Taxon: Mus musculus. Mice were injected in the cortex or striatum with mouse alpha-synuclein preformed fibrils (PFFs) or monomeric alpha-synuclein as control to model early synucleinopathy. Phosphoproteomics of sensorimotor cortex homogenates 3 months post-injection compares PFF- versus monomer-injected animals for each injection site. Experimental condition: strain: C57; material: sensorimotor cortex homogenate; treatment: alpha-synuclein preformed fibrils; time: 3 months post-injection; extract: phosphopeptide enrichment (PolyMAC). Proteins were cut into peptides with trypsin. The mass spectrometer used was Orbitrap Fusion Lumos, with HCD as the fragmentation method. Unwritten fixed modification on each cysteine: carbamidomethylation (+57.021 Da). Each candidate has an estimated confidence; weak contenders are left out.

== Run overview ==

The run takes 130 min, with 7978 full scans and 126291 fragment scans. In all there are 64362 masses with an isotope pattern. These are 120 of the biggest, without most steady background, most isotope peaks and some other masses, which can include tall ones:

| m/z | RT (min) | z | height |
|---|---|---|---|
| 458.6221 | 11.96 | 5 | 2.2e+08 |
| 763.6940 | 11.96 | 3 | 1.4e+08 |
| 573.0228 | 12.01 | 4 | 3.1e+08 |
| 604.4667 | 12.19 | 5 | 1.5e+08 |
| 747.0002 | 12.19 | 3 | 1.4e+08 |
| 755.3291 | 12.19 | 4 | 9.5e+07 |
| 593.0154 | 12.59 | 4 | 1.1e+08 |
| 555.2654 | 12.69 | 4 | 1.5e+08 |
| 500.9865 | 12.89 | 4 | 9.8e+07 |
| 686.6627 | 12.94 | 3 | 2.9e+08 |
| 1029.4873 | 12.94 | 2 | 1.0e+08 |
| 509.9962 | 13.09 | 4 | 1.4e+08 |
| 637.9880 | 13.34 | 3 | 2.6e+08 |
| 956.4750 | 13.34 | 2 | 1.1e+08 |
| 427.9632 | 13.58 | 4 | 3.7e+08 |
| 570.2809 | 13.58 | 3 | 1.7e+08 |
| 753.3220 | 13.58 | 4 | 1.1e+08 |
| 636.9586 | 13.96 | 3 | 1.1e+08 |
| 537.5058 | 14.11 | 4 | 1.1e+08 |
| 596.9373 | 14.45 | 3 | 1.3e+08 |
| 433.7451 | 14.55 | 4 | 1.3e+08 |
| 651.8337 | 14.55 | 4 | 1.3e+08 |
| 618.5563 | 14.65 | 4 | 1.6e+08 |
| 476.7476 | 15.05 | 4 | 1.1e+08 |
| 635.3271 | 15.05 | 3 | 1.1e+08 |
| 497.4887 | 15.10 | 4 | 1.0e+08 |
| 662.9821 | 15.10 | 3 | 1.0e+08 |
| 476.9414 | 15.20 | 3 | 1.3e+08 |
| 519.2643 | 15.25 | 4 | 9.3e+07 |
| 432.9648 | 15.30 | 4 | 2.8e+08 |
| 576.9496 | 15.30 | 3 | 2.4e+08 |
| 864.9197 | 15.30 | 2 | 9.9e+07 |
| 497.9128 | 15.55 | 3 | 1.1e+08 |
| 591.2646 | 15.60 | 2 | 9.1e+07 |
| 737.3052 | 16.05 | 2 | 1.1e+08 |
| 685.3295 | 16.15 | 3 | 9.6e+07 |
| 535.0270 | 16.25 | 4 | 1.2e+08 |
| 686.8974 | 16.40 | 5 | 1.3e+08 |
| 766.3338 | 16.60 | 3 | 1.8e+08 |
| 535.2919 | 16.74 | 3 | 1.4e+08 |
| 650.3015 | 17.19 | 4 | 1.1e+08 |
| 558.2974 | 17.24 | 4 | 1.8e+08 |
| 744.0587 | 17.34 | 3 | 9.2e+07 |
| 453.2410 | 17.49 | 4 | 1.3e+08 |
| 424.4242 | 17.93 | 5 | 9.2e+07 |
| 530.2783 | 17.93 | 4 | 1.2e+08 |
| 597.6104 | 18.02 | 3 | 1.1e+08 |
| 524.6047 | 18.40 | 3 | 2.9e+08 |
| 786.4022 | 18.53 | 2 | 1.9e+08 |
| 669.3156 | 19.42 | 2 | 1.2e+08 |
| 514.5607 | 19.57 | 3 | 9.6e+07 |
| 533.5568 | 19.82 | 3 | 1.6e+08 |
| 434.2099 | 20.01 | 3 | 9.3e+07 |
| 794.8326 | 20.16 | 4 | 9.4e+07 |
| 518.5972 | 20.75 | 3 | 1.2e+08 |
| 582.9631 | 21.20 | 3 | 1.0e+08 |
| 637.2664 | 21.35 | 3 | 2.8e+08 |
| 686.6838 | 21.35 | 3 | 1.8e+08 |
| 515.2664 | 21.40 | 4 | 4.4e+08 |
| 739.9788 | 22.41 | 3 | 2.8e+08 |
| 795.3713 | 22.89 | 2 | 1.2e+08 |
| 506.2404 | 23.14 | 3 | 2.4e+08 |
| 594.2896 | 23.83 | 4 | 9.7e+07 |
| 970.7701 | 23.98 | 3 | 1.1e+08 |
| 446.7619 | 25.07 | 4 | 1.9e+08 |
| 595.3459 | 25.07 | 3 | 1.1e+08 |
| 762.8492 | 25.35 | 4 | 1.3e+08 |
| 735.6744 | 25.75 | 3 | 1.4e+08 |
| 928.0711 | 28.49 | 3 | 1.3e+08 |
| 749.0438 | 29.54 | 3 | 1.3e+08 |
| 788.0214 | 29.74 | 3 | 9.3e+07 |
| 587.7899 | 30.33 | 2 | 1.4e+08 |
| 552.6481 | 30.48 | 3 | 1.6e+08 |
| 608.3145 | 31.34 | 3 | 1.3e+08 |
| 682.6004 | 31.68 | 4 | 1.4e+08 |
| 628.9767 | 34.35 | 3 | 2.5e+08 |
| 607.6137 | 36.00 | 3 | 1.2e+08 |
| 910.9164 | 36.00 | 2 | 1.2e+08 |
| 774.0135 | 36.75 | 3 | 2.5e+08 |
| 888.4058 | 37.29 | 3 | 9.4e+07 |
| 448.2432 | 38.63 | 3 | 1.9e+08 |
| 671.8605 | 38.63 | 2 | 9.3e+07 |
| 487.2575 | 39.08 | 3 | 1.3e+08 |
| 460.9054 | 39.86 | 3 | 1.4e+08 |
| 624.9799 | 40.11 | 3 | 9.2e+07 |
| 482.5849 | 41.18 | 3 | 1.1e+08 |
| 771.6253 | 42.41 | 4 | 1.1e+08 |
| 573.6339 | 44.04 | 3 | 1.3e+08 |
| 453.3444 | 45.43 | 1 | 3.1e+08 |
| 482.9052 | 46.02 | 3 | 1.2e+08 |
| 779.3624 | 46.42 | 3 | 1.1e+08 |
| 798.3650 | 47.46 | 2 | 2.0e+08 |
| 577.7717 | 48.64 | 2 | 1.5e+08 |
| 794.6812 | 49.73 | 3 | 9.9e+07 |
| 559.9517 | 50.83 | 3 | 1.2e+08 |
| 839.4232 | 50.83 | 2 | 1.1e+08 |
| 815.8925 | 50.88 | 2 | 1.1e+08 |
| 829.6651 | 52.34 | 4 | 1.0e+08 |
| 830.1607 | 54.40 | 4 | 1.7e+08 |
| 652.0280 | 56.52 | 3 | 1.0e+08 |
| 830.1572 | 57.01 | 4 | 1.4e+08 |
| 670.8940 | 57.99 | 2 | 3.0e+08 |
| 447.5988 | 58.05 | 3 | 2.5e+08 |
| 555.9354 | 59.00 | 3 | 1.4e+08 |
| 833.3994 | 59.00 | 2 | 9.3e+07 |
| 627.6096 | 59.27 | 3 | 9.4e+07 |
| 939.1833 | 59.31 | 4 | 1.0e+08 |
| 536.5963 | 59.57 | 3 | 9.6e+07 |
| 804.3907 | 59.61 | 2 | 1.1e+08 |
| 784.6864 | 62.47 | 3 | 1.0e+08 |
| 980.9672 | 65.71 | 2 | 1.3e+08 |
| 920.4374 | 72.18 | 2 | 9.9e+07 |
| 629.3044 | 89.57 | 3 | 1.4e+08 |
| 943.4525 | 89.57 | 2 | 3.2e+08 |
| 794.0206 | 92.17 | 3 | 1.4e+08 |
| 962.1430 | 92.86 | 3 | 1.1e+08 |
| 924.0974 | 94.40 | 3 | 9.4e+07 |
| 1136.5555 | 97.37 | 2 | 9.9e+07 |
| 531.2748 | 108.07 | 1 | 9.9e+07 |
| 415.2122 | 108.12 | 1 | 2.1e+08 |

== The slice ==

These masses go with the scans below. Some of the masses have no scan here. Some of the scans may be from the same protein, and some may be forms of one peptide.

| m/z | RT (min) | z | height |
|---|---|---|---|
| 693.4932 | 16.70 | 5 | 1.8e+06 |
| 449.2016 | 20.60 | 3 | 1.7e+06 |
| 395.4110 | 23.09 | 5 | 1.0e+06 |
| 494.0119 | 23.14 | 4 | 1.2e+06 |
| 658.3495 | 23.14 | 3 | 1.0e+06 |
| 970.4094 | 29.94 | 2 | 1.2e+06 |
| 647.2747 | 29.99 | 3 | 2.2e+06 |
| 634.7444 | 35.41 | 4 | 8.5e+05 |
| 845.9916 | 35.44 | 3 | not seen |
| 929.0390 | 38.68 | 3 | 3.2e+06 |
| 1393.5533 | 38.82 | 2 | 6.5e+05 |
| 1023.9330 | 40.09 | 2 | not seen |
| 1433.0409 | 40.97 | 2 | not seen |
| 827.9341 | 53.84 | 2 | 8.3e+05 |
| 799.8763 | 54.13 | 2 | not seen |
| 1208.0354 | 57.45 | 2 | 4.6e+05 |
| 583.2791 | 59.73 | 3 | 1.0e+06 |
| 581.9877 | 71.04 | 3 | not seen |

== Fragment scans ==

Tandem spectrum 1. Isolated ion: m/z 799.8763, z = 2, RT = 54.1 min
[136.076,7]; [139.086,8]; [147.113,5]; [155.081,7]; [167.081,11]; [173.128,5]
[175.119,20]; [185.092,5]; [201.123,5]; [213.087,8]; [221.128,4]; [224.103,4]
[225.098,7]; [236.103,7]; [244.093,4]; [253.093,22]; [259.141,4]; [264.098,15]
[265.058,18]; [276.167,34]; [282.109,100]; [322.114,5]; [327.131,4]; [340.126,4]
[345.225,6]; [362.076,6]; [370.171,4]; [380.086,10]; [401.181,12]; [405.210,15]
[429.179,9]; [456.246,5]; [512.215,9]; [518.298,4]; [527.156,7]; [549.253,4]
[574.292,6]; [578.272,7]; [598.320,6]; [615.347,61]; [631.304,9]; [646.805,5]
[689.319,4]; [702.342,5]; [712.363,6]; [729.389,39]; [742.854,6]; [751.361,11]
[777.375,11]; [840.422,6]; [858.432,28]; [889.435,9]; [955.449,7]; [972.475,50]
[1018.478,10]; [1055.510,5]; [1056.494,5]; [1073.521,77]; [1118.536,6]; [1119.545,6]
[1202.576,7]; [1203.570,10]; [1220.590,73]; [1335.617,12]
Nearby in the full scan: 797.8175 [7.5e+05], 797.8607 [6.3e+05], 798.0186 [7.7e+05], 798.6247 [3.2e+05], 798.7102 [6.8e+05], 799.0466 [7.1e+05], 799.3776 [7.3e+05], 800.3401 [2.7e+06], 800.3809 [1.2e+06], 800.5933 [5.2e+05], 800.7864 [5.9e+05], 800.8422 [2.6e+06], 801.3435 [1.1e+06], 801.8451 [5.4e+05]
Annotation: 175.119 y1, 276.167 y2, 777.375 y7, 1118.536 y10, 201.123 b2, 259.141 y2-NH3, 173.128 a2, 340.126 a3, 1119.545 y10 13C
Candidates:
  TVS(+79.97)LNNLSADEVTR (0.80)
  T(+79.97)VSLNNLSADEVTR (0.10)
Too few site-determining ions to place the modification firmly.
Protein: NADH dehydrogenase [ubiquinone] 1 alpha subcomplex subunit 2 (Ndufa2, Q9CQ75)

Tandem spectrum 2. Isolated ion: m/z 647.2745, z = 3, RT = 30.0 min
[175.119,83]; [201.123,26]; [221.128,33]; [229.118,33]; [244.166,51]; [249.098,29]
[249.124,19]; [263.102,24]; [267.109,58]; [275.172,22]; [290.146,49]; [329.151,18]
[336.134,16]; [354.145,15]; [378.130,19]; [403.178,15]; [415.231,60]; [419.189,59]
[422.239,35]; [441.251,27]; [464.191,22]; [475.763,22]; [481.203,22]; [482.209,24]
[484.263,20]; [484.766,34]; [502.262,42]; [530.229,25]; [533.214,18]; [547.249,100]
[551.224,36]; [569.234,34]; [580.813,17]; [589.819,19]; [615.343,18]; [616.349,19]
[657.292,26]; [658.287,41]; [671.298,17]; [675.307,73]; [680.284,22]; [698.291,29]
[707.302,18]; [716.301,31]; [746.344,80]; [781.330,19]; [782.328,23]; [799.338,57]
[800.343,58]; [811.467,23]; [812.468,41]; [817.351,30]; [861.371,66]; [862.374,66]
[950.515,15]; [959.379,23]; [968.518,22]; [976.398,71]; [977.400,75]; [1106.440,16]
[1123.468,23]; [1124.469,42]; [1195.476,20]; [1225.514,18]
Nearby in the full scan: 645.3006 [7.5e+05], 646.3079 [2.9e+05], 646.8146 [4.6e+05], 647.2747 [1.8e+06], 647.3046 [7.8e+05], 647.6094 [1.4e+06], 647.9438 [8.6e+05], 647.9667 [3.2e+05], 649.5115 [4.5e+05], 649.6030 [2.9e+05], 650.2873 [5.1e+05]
Annotation: 175.119 y1, 290.146 y2, 419.189 y3, 547.249 y4, 675.307 y5, 746.344 y6, 861.371 y7, 976.398 y8, 1123.468 y9, 267.109 b2, 354.145 b3, 569.234 b5, 716.301 b6, 817.351 b7, 657.292 y5-H2O, 658.287 y5-NH3, 329.151 y5-H2O++, 959.379 y8-NH3, 1106.440 y9-NH3, 249.098 b2-H2O, 336.134 b3-H2O, 464.191 b4-H2O, 551.224 b5-H2O, 698.291 b6-H2O, 799.338 b7-H2O, 221.128 int FT-CO, 249.124 int FT, 263.102 int FD, 378.130 int FDD, 800.343 b7-H2O 13C, 862.374 y7 13C, 977.400 y8 13C
Candidates:
  EHSQSFTFDDAQQEDR (0.99)
Protein: Chaperone Ric-8A (Ric8a, Q3TIR3)

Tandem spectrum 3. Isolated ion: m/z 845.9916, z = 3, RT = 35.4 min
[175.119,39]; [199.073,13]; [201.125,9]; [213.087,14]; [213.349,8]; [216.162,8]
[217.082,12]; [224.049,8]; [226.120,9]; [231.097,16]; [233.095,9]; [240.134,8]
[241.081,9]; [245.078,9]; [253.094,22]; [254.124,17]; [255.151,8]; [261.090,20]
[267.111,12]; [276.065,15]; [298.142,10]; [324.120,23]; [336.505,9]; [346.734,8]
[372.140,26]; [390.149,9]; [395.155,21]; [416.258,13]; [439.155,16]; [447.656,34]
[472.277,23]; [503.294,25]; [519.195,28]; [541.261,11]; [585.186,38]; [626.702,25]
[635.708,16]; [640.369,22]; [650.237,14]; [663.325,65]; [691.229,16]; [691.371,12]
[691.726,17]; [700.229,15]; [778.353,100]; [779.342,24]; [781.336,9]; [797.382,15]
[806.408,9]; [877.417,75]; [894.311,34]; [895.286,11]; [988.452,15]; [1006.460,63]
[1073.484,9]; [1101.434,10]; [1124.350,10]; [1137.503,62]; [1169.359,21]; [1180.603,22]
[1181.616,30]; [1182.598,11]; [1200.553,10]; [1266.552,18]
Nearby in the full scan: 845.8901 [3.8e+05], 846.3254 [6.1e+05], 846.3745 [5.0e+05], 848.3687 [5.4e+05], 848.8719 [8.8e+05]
Annotation: 175.119 y1, 416.258 y3, 503.294 y4, 663.325 y5, 778.353 y6, 877.417 y7, 1006.460 y8, 1137.503 y9, 1266.552 y10, 253.094 b2, 390.149 b3, 519.195 b4, 650.237 b5, 894.311 b7, 447.656 b7++, 1169.359 b9, 585.186 b9++, 635.708 b10++, 700.229 b11++, 988.452 y8-H2O, 372.140 b3-H2O, 626.702 b10-H2O++, 691.229 b11-H2O++, 199.073 int DT-H2O, 213.087 int TE-H2O, 217.082 int DT, 231.097 int TE, 233.095 int EM-CO, 245.078 int ED, 261.090 int EM, 267.111 int HE, 276.065 int DC, 691.726 b11-H2O++ 13C
Candidates:
  HDHEMEDCDTEMEVDCSQLR (0.99)
Protein: Ran-binding protein 9 (Ranbp9, P69566)

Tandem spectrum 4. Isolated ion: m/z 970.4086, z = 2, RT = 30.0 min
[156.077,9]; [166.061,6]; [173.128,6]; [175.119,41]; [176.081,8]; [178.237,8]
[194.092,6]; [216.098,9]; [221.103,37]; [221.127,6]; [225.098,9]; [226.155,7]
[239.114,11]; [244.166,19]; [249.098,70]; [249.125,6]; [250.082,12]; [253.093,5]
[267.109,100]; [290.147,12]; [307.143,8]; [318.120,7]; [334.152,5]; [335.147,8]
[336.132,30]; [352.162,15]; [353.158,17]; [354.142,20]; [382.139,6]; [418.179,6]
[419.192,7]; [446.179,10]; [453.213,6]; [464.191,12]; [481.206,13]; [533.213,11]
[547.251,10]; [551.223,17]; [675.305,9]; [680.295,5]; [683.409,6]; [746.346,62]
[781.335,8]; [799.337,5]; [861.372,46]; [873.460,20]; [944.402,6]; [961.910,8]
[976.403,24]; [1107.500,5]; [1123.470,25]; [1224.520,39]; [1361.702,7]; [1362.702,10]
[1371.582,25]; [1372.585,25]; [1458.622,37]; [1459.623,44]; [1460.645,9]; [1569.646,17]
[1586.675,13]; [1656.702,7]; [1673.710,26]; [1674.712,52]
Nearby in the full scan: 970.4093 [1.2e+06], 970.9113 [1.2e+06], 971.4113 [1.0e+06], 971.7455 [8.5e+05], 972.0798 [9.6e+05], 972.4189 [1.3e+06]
The same neutral mass as scan 2, in a different charge state and at about the same time. Shared peaks include that scan's y2, y3, y4, y5, y6, y7, y8 and y9.
Annotation: 175.119 y1, 290.147 y2, 419.192 y3, 547.251 y4, 675.305 y5, 746.346 y6, 861.372 y7, 976.403 y8, 1123.470 y9, 1224.520 y10, 1371.582 y11, 1458.622 y12, 1586.675 y13, 1673.710 y14, 267.109 b2, 354.142 b3, 1569.646 y13-NH3, 1656.702 y14-NH3, 249.098 b2-H2O, 336.132 b3-H2O, 464.191 b4-H2O, 551.223 b5-H2O, 799.337 b7-H2O, 239.114 a2, 216.098 int SQ, 225.098 int HS, 249.125 int FT, 335.147 int HSQ-H2O, 353.158 int HSQ, 1372.585 y11 13C, 1459.623 y12 13C, 1674.712 y14 13C
Candidates:
  EHSQSFTFDDAQQEDR (0.99)
Protein: Chaperone Ric-8A (Ric8a, Q3TIR3)

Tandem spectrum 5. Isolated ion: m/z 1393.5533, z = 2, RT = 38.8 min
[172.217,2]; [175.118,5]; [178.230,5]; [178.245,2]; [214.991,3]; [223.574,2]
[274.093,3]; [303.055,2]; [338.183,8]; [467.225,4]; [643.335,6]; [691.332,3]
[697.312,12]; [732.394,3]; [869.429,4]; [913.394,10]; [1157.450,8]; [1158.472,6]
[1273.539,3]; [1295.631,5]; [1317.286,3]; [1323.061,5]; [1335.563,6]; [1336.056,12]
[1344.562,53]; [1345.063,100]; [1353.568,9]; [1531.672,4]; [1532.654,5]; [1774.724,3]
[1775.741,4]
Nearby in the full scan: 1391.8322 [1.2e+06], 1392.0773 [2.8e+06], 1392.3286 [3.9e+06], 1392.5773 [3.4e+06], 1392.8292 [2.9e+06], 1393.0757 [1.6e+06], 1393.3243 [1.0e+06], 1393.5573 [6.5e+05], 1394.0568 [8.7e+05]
Annotation: 175.118 y1, 338.183 y2, 467.225 y3, 697.312 y5, 913.394 y7, 1157.450 y9, 643.335 b7, 869.429 b9, 1774.724 b17-H3PO4, 1775.741 b17-H3PO4 13C
Candidates:
  GLMAGGRPEGQYS(+79.97)EDEDTDTEEYR picked at isotope +1 (0.85)
  GLMAGGRPEGQY(+79.97)SEDEDTDTEEYR picked at isotope +1 (0.05)
Too few site-determining ions to place the modification firmly.
Protein: Chaperone Ric-8A (Ric8a, Q3TIR3)

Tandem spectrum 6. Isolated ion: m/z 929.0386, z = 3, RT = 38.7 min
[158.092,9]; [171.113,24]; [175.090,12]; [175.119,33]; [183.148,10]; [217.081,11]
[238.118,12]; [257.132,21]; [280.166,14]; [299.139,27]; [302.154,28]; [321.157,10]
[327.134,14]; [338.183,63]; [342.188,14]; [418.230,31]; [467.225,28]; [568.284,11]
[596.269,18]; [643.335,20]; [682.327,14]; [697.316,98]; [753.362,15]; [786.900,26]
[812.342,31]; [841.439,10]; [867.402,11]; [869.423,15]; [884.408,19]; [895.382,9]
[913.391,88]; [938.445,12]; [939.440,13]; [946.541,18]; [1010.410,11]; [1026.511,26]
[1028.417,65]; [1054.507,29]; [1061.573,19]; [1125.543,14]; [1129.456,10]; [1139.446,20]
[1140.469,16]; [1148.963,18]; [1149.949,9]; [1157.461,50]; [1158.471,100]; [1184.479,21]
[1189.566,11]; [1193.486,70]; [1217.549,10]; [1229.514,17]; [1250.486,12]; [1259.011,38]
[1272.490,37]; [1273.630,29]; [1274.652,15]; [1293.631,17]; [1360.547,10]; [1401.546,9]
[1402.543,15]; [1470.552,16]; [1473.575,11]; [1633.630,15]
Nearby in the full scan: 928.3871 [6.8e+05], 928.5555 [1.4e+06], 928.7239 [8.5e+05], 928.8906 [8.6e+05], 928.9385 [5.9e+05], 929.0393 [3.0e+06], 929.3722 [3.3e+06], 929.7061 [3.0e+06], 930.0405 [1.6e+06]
Annotation: 175.119 y1, 338.183 y2, 467.225 y3, 596.269 y4, 697.316 y5, 812.342 y6, 913.391 y7, 1028.417 y8, 1157.461 y9, 1272.490 y10, 1149.949 y18++, 171.113 b2, 302.154 b3, 643.335 b7, 869.423 b9, 1054.507 b11, 158.092 y1-NH3, 321.157 y2-NH3, 895.382 y7-H2O, 1010.410 y8-H2O, 1139.446 y9-H2O, 1470.552 y12-H3PO4, 1633.630 y13-H3PO4, 1129.456 y19-H3PO4++, 1193.486 y21-H3PO4++, 1259.011 y22-H3PO4++, 841.439 a9, 1026.511 a11, 217.081 int DT, 342.188 int AGGR
Candidates:
  GLMAGGRPEGQYS(+79.97)EDEDTDTEEYR (0.99)
Protein: Chaperone Ric-8A (Ric8a, Q3TIR3)

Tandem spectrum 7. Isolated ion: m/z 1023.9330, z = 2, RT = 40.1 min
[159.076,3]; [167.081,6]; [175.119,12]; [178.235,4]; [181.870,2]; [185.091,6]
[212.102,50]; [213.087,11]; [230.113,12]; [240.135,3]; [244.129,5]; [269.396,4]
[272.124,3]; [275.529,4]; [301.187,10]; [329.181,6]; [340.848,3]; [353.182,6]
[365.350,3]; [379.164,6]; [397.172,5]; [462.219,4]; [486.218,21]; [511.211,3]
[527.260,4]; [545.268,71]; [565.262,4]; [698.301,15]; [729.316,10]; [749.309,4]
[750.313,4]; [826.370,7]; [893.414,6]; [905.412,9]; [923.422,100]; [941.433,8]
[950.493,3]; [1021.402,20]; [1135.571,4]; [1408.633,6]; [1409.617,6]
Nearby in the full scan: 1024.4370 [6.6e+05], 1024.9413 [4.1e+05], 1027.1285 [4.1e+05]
Annotation: -
Candidates: none found

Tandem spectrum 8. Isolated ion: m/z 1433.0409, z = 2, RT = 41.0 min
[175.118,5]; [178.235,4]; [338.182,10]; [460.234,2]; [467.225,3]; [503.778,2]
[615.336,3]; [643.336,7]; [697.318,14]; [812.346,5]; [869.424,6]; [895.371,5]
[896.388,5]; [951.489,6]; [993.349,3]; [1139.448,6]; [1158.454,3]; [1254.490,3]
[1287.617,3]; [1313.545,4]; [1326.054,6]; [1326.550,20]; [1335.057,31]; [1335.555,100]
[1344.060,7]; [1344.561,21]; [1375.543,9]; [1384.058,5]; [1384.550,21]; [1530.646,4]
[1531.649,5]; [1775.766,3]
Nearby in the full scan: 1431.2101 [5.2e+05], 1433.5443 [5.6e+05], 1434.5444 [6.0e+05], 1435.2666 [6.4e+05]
Against scan 6, this peptide measures about 79.97 Da heavier. The peaks in common include that scan's b7, b9, y1, y2, y3, y5 and y6. Moved by the same mass: scan 6's y7 to 993.349.
Annotation: 175.118 y1, 338.182 y2, 467.225 y3, 697.318 y5, 812.346 y6, 993.349 y7, 643.336 b7, 869.424 b9, 1384.550 b13, 895.371 y7-H3PO4, 1139.448 y9-H3PO4, 1254.490 y10-H3PO4, 1530.646 b15-H3PO4, 615.336 a7, 1384.058 precursor-H3PO4++, 1531.649 b15-H3PO4 13C
Candidates:
  GLMAGGRPEGQYS(+79.97)EDEDT(+79.97)DTEEYR (0.75)
  GLMAGGRPEGQY(+79.97)SEDEDT(+79.97)DTEEYR (0.15)
Too few site-determining ions to place the modification firmly.
Protein: Chaperone Ric-8A (Ric8a, Q3TIR3)

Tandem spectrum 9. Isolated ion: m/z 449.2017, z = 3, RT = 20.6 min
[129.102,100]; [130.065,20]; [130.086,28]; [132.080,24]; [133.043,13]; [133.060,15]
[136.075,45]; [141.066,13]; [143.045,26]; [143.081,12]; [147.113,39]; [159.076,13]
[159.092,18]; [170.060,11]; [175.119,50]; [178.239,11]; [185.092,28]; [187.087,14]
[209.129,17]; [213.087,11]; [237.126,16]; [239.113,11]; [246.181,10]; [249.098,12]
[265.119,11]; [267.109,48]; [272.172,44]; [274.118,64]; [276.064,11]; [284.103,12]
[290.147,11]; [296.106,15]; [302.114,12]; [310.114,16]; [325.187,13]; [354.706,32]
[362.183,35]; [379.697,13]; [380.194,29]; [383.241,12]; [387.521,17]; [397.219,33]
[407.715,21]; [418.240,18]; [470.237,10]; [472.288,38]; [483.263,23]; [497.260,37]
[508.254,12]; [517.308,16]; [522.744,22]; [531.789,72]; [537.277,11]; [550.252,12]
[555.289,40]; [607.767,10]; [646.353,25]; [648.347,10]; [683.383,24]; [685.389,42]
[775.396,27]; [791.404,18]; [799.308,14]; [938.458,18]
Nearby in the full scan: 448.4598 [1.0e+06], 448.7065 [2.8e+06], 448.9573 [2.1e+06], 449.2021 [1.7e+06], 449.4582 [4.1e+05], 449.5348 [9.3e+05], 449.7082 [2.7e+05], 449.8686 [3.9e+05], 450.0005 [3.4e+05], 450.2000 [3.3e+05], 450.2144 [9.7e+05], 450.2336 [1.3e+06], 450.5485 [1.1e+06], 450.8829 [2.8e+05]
Annotation: 147.113 y1, 246.181 y2, 383.241 y3, 555.289 y5, 683.383 y6, 407.715 y7++, 522.744 y9++, 302.114 b2, 129.102 y1-H2O, 130.086 y1-NH3, 537.277 y5-H2O, 284.103 b2-H2O, 274.118 a2, 310.114 int GDH, 159.092 immonium W
Candidates:
  DWDDMKGDHVK (0.99)
Protein: Tyrosine-protein kinase Fyn (Fyn, P39688)
Probably co-isolated: HELQANCYEEVKDR/4 at m/z 448.46, with 175.119 y1, 267.109 b2, 290.147 y2, 380.194 b3, 418.240 y3, 508.254 b4, 517.308 y4, 646.353 y5, 775.396 y6, 938.458 y7

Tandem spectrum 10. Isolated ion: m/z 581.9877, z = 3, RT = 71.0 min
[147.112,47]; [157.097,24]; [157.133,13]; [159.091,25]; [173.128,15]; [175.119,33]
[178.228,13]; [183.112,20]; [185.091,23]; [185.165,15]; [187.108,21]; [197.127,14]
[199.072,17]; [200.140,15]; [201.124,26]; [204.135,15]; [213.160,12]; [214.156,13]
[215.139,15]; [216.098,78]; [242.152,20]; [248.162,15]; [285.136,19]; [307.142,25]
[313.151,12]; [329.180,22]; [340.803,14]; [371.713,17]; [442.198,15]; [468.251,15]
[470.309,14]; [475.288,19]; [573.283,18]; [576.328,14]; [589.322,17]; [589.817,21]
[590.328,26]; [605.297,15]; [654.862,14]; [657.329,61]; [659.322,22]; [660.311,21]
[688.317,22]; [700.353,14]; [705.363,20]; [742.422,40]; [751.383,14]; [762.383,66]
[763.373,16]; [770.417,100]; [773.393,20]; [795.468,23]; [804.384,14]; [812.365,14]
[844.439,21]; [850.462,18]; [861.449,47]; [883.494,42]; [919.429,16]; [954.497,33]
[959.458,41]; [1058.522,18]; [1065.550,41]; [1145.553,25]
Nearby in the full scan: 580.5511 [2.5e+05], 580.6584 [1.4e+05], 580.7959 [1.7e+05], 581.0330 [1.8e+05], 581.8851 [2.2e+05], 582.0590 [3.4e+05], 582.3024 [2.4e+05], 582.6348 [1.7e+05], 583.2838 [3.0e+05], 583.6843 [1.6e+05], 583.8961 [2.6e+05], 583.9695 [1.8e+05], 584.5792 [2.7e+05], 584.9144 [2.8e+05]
Annotation: 147.112 y1, 307.142 y2, 590.328 y5, 705.363 y6, 762.383 y7, 861.449 y8, 657.329 b6, 770.417 b7, 883.494 b8, 844.439 y8-NH3, 201.124 a2, 742.422 a7
Candidates:
  DLRSANILVGN(+0.98)GLICK (0.98)
Protein: Tyrosine-protein kinase Fyn (Fyn, P39688)

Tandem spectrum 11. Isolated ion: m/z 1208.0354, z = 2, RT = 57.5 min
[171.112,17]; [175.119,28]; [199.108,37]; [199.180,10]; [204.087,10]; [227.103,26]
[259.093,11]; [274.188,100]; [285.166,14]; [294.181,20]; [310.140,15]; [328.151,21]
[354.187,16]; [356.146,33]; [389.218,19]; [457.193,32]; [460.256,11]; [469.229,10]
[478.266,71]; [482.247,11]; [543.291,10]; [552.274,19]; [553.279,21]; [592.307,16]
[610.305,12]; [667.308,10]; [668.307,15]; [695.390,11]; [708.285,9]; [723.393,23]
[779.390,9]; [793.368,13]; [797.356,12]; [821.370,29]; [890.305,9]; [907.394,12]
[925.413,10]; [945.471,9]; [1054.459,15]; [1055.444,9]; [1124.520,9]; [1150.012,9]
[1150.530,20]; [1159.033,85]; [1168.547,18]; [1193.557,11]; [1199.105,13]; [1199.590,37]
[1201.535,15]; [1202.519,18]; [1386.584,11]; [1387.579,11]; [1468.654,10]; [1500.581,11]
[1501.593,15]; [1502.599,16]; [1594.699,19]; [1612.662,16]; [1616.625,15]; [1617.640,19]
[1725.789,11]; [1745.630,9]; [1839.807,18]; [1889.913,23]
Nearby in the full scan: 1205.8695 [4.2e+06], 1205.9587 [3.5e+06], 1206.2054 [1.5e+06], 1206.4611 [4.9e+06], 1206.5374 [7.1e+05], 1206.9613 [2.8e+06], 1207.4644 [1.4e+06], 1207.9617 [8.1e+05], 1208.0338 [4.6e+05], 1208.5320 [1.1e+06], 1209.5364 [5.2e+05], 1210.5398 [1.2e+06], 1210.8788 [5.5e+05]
Annotation: 294.181 y2, 478.266 y4, 592.307 y5, 1124.520 y9, 1594.699 y13, 285.166 b2, 708.285 b5, 821.370 b6, 460.256 y4-H2O, 354.187 b3-H3PO4, 482.247 b4-H3PO4, 610.305 b5-H3PO4, 723.393 b6-H3PO4, 1193.557 b10-H3PO4, 1612.662 b13-H3PO4, 1725.789 b14-H3PO4, 1839.807 b15-H3PO4, 793.368 a6, 1159.033 precursor-H3PO4++, 356.146 int PEE, 469.229 int LPEE
Candidates:
  RQS(+79.97)QQLPEEDCMQLNPSFK (0.99)
Protein: Inactive phospholipid phosphatase 7 (Plpp7, Q91WB2)

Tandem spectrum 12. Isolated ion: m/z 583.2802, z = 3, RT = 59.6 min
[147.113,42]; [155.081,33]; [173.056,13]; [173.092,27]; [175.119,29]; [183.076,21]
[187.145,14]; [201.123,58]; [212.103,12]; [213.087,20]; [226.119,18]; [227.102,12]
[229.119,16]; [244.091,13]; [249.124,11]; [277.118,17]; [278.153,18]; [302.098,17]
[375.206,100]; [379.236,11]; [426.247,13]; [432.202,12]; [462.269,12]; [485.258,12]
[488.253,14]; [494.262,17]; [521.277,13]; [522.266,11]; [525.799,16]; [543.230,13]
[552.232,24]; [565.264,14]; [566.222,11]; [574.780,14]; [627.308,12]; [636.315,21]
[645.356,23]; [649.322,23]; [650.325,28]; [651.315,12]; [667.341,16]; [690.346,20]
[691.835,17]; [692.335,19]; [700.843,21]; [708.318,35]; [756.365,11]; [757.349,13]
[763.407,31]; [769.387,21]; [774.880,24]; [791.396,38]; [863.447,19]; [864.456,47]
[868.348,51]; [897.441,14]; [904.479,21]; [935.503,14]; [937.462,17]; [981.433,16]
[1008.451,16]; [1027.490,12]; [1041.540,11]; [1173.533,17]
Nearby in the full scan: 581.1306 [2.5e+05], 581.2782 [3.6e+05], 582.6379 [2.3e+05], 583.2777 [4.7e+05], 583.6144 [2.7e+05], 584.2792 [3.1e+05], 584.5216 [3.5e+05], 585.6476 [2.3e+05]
Annotation: 147.113 y1, 278.153 y2, 375.206 y3, 690.346 y6, 791.396 y7, 904.479 y8, 1041.540 y9, 521.277 y9++, 636.315 y11++, 700.843 y12++, 627.308 y11-H2O++, 691.835 y12-H2O++, 183.076 b2-H2O, 173.092 a2, 692.335 y12-H2O++ 13C
Candidates:
  EAFEETHLTSLDPMK (0.99)
Protein: Pyridoxine-5'-phosphate oxidase (Pnpo, Q91XF0)
Probably co-isolated: TAGPQSQVLCGVMMDR/3 at m/z 583.94, with 175.119 y1, 708.318 y6, 769.387 b8, 868.348 y7, 981.433 y8

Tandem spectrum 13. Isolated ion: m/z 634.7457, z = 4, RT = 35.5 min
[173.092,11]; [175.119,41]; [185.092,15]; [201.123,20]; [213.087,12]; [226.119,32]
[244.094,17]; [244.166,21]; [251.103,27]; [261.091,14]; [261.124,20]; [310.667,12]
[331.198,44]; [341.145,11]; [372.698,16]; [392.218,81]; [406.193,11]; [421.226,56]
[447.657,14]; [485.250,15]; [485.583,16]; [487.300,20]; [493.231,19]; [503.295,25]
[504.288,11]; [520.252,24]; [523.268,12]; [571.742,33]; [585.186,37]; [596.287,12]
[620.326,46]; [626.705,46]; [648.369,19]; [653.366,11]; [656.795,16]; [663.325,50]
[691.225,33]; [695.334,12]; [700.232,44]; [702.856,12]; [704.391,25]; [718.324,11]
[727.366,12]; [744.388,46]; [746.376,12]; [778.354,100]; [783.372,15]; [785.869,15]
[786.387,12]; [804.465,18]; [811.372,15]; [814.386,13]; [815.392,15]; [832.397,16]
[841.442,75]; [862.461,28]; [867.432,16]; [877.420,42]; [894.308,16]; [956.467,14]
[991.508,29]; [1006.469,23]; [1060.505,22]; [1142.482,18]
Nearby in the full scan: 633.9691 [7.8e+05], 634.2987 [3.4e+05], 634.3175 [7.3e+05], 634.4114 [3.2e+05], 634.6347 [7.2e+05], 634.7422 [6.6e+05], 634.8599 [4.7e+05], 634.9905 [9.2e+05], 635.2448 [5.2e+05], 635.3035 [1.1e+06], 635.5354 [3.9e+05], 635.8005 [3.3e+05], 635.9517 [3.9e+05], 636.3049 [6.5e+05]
The same neutral mass as scan 3, in a different charge state and at about the same time. Shared peaks include that scan's b9++, b11++, y1, y4, y5, y6, y7 and y8.
Annotation: 175.119 y1, 503.295 y4, 663.325 y5, 778.354 y6, 877.420 y7, 1006.469 y8, 894.308 b7, 447.657 b7++, 585.186 b9++, 700.232 b11++, 626.705 b10-H2O++, 691.225 b11-H2O++
Candidates:
  HDHEMEDCDTEMEVDCSQLR (0.90)
Protein: Ran-binding protein 9 (Ranbp9, P69566)
Probably co-isolated: IPHGDPQSLDPPEVSNAK/3 at m/z 634.32, with 520.252 b5, 744.388 y7, 832.397 b8, 841.442 y8, 956.467 y9, 1060.505 b10

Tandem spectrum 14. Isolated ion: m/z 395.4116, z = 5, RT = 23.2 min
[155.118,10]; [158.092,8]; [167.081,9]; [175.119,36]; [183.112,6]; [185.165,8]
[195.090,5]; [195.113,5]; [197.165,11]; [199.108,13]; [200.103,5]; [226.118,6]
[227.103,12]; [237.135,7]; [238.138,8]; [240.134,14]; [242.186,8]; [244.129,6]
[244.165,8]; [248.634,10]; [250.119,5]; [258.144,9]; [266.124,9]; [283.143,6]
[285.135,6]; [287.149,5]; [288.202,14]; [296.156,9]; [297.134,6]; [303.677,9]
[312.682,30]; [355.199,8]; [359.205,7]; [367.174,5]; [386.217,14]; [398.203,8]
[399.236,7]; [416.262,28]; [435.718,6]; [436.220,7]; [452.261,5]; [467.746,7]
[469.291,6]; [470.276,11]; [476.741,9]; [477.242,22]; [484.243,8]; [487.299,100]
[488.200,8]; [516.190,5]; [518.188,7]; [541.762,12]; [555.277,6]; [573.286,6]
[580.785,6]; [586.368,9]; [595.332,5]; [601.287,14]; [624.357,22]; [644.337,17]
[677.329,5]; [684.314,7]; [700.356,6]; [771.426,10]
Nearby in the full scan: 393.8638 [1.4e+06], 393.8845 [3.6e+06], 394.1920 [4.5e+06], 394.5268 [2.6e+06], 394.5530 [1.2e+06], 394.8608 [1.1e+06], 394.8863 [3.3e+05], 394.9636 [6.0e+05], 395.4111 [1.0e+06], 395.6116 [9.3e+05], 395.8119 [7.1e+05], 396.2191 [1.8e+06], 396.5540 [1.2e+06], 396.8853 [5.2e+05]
Annotation: 244.165 y2, 487.299 y4, 624.357 y5, 312.682 y5++, 771.426 y6, 386.217 y6++, 467.746 y7++, 242.186 b2, 469.291 y4-H2O, 470.276 y4-NH3, 303.677 y5-H2O++, 355.199 int PEK, 484.243 int PEKE, 555.277 int PEKEA
Candidates:
  KLPEKEAENYFHSRPK (0.90)
Protein: Pyridoxine-5'-phosphate oxidase (Pnpo, Q91XF0)

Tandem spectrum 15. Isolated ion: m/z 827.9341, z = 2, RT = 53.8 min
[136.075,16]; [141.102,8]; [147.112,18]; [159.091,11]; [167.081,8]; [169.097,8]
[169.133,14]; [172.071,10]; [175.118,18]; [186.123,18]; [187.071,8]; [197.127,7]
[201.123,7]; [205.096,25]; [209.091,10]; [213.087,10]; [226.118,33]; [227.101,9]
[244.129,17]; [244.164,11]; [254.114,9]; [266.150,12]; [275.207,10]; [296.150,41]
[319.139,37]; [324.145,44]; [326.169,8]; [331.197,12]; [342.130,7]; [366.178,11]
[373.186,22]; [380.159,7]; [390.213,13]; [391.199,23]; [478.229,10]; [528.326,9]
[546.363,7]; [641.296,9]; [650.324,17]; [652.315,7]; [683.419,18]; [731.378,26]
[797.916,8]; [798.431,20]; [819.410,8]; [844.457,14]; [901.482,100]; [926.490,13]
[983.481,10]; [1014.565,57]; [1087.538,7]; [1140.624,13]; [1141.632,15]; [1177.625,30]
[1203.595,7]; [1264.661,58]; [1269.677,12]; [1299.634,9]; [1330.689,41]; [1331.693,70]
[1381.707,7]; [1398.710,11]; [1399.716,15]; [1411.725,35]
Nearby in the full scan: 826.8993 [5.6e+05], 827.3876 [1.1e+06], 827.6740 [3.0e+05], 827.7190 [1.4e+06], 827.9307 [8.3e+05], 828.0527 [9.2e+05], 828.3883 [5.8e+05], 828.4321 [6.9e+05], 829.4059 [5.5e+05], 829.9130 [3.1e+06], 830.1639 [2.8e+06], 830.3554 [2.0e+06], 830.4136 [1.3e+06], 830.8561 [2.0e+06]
Annotation: 175.118 y1, 731.378 y6, 844.457 y7, 901.482 y8, 1014.565 y9, 1177.625 y10, 1264.661 y11, 1411.725 y12, 244.129 b2, 391.199 b3, 478.229 b4, 641.296 b5, 226.118 b2-H2O, 227.101 b2-NH3, 373.186 b3-H2O, 819.410 precursor-NH3++, 201.123 int LS, 136.075 immonium Y
Candidates:
  DKFSYIGLSQNNLR (0.99)
Protein: Ran-binding protein 9 (Ranbp9, P69566)

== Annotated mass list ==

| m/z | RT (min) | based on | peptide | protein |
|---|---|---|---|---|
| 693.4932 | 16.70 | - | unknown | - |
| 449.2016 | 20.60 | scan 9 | DWDDMKGDHVK | Fyn |
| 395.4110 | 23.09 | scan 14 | KLPEKEAENYFHSRPK | Pnpo |
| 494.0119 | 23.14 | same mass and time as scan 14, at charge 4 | KLPEKEAENYFHSRPK | Pnpo |
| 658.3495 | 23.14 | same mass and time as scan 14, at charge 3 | KLPEKEAENYFHSRPK | Pnpo |
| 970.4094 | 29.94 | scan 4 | EHSQSFTFDDAQQEDR | Ric8a |
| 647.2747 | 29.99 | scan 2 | EHSQSFTFDDAQQEDR | Ric8a |
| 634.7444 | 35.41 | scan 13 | HDHEMEDCDTEMEVDCSQLR | Ranbp9 |
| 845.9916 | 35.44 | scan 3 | HDHEMEDCDTEMEVDCSQLR | Ranbp9 |
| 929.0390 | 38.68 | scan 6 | GLMAGGRPEGQYS(+79.97)EDEDTDTEEYR | Ric8a |
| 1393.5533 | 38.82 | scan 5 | GLMAGGRPEGQYS(+79.97)EDEDTDTEEYR picked at isotope +1 (site uncertain) | Ric8a |
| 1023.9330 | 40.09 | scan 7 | unknown | - |
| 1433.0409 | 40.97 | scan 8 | GLMAGGRPEGQYS(+79.97)EDEDT(+79.97)DTEEYR (site uncertain) | Ric8a |
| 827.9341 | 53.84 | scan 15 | DKFSYIGLSQNNLR | Ranbp9 |
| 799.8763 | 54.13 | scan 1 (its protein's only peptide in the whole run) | TVS(+79.97)LNNLSADEVTR (site uncertain) | Ndufa2 (rests on one peptide) |
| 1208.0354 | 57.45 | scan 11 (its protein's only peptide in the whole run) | RQS(+79.97)QQLPEEDCMQLNPSFK | Plpp7 (rests on one peptide) |
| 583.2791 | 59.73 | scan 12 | EAFEETHLTSLDPMK | Pnpo |
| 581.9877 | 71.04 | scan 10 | DLRSANILVGN(+0.98)GLICK | Fyn |

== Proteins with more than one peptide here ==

- Scans 2, 4, 5, 6 and 8: 2 peptides of Chaperone Ric-8A (Ric8a, Q3TIR3). These scans cover residues 28-43 and 423-446 of its 530 residues.
- Scans 3, 13 and 15: 2 peptides of Ran-binding protein 9 (Ranbp9, P69566). These scans cover residues 98-111 and 511-530 of its 653 residues.
- Scans 9 and 10: 2 peptides of Tyrosine-protein kinase Fyn (Fyn, P39688). These scans cover residues 191-201 and 390-405 of its 537 residues.
- Scans 12 and 14: 2 peptides of Pyridoxine-5'-phosphate oxidase (Pnpo, Q91XF0). These scans cover residues 46-60 and 148-163 of its 261 residues.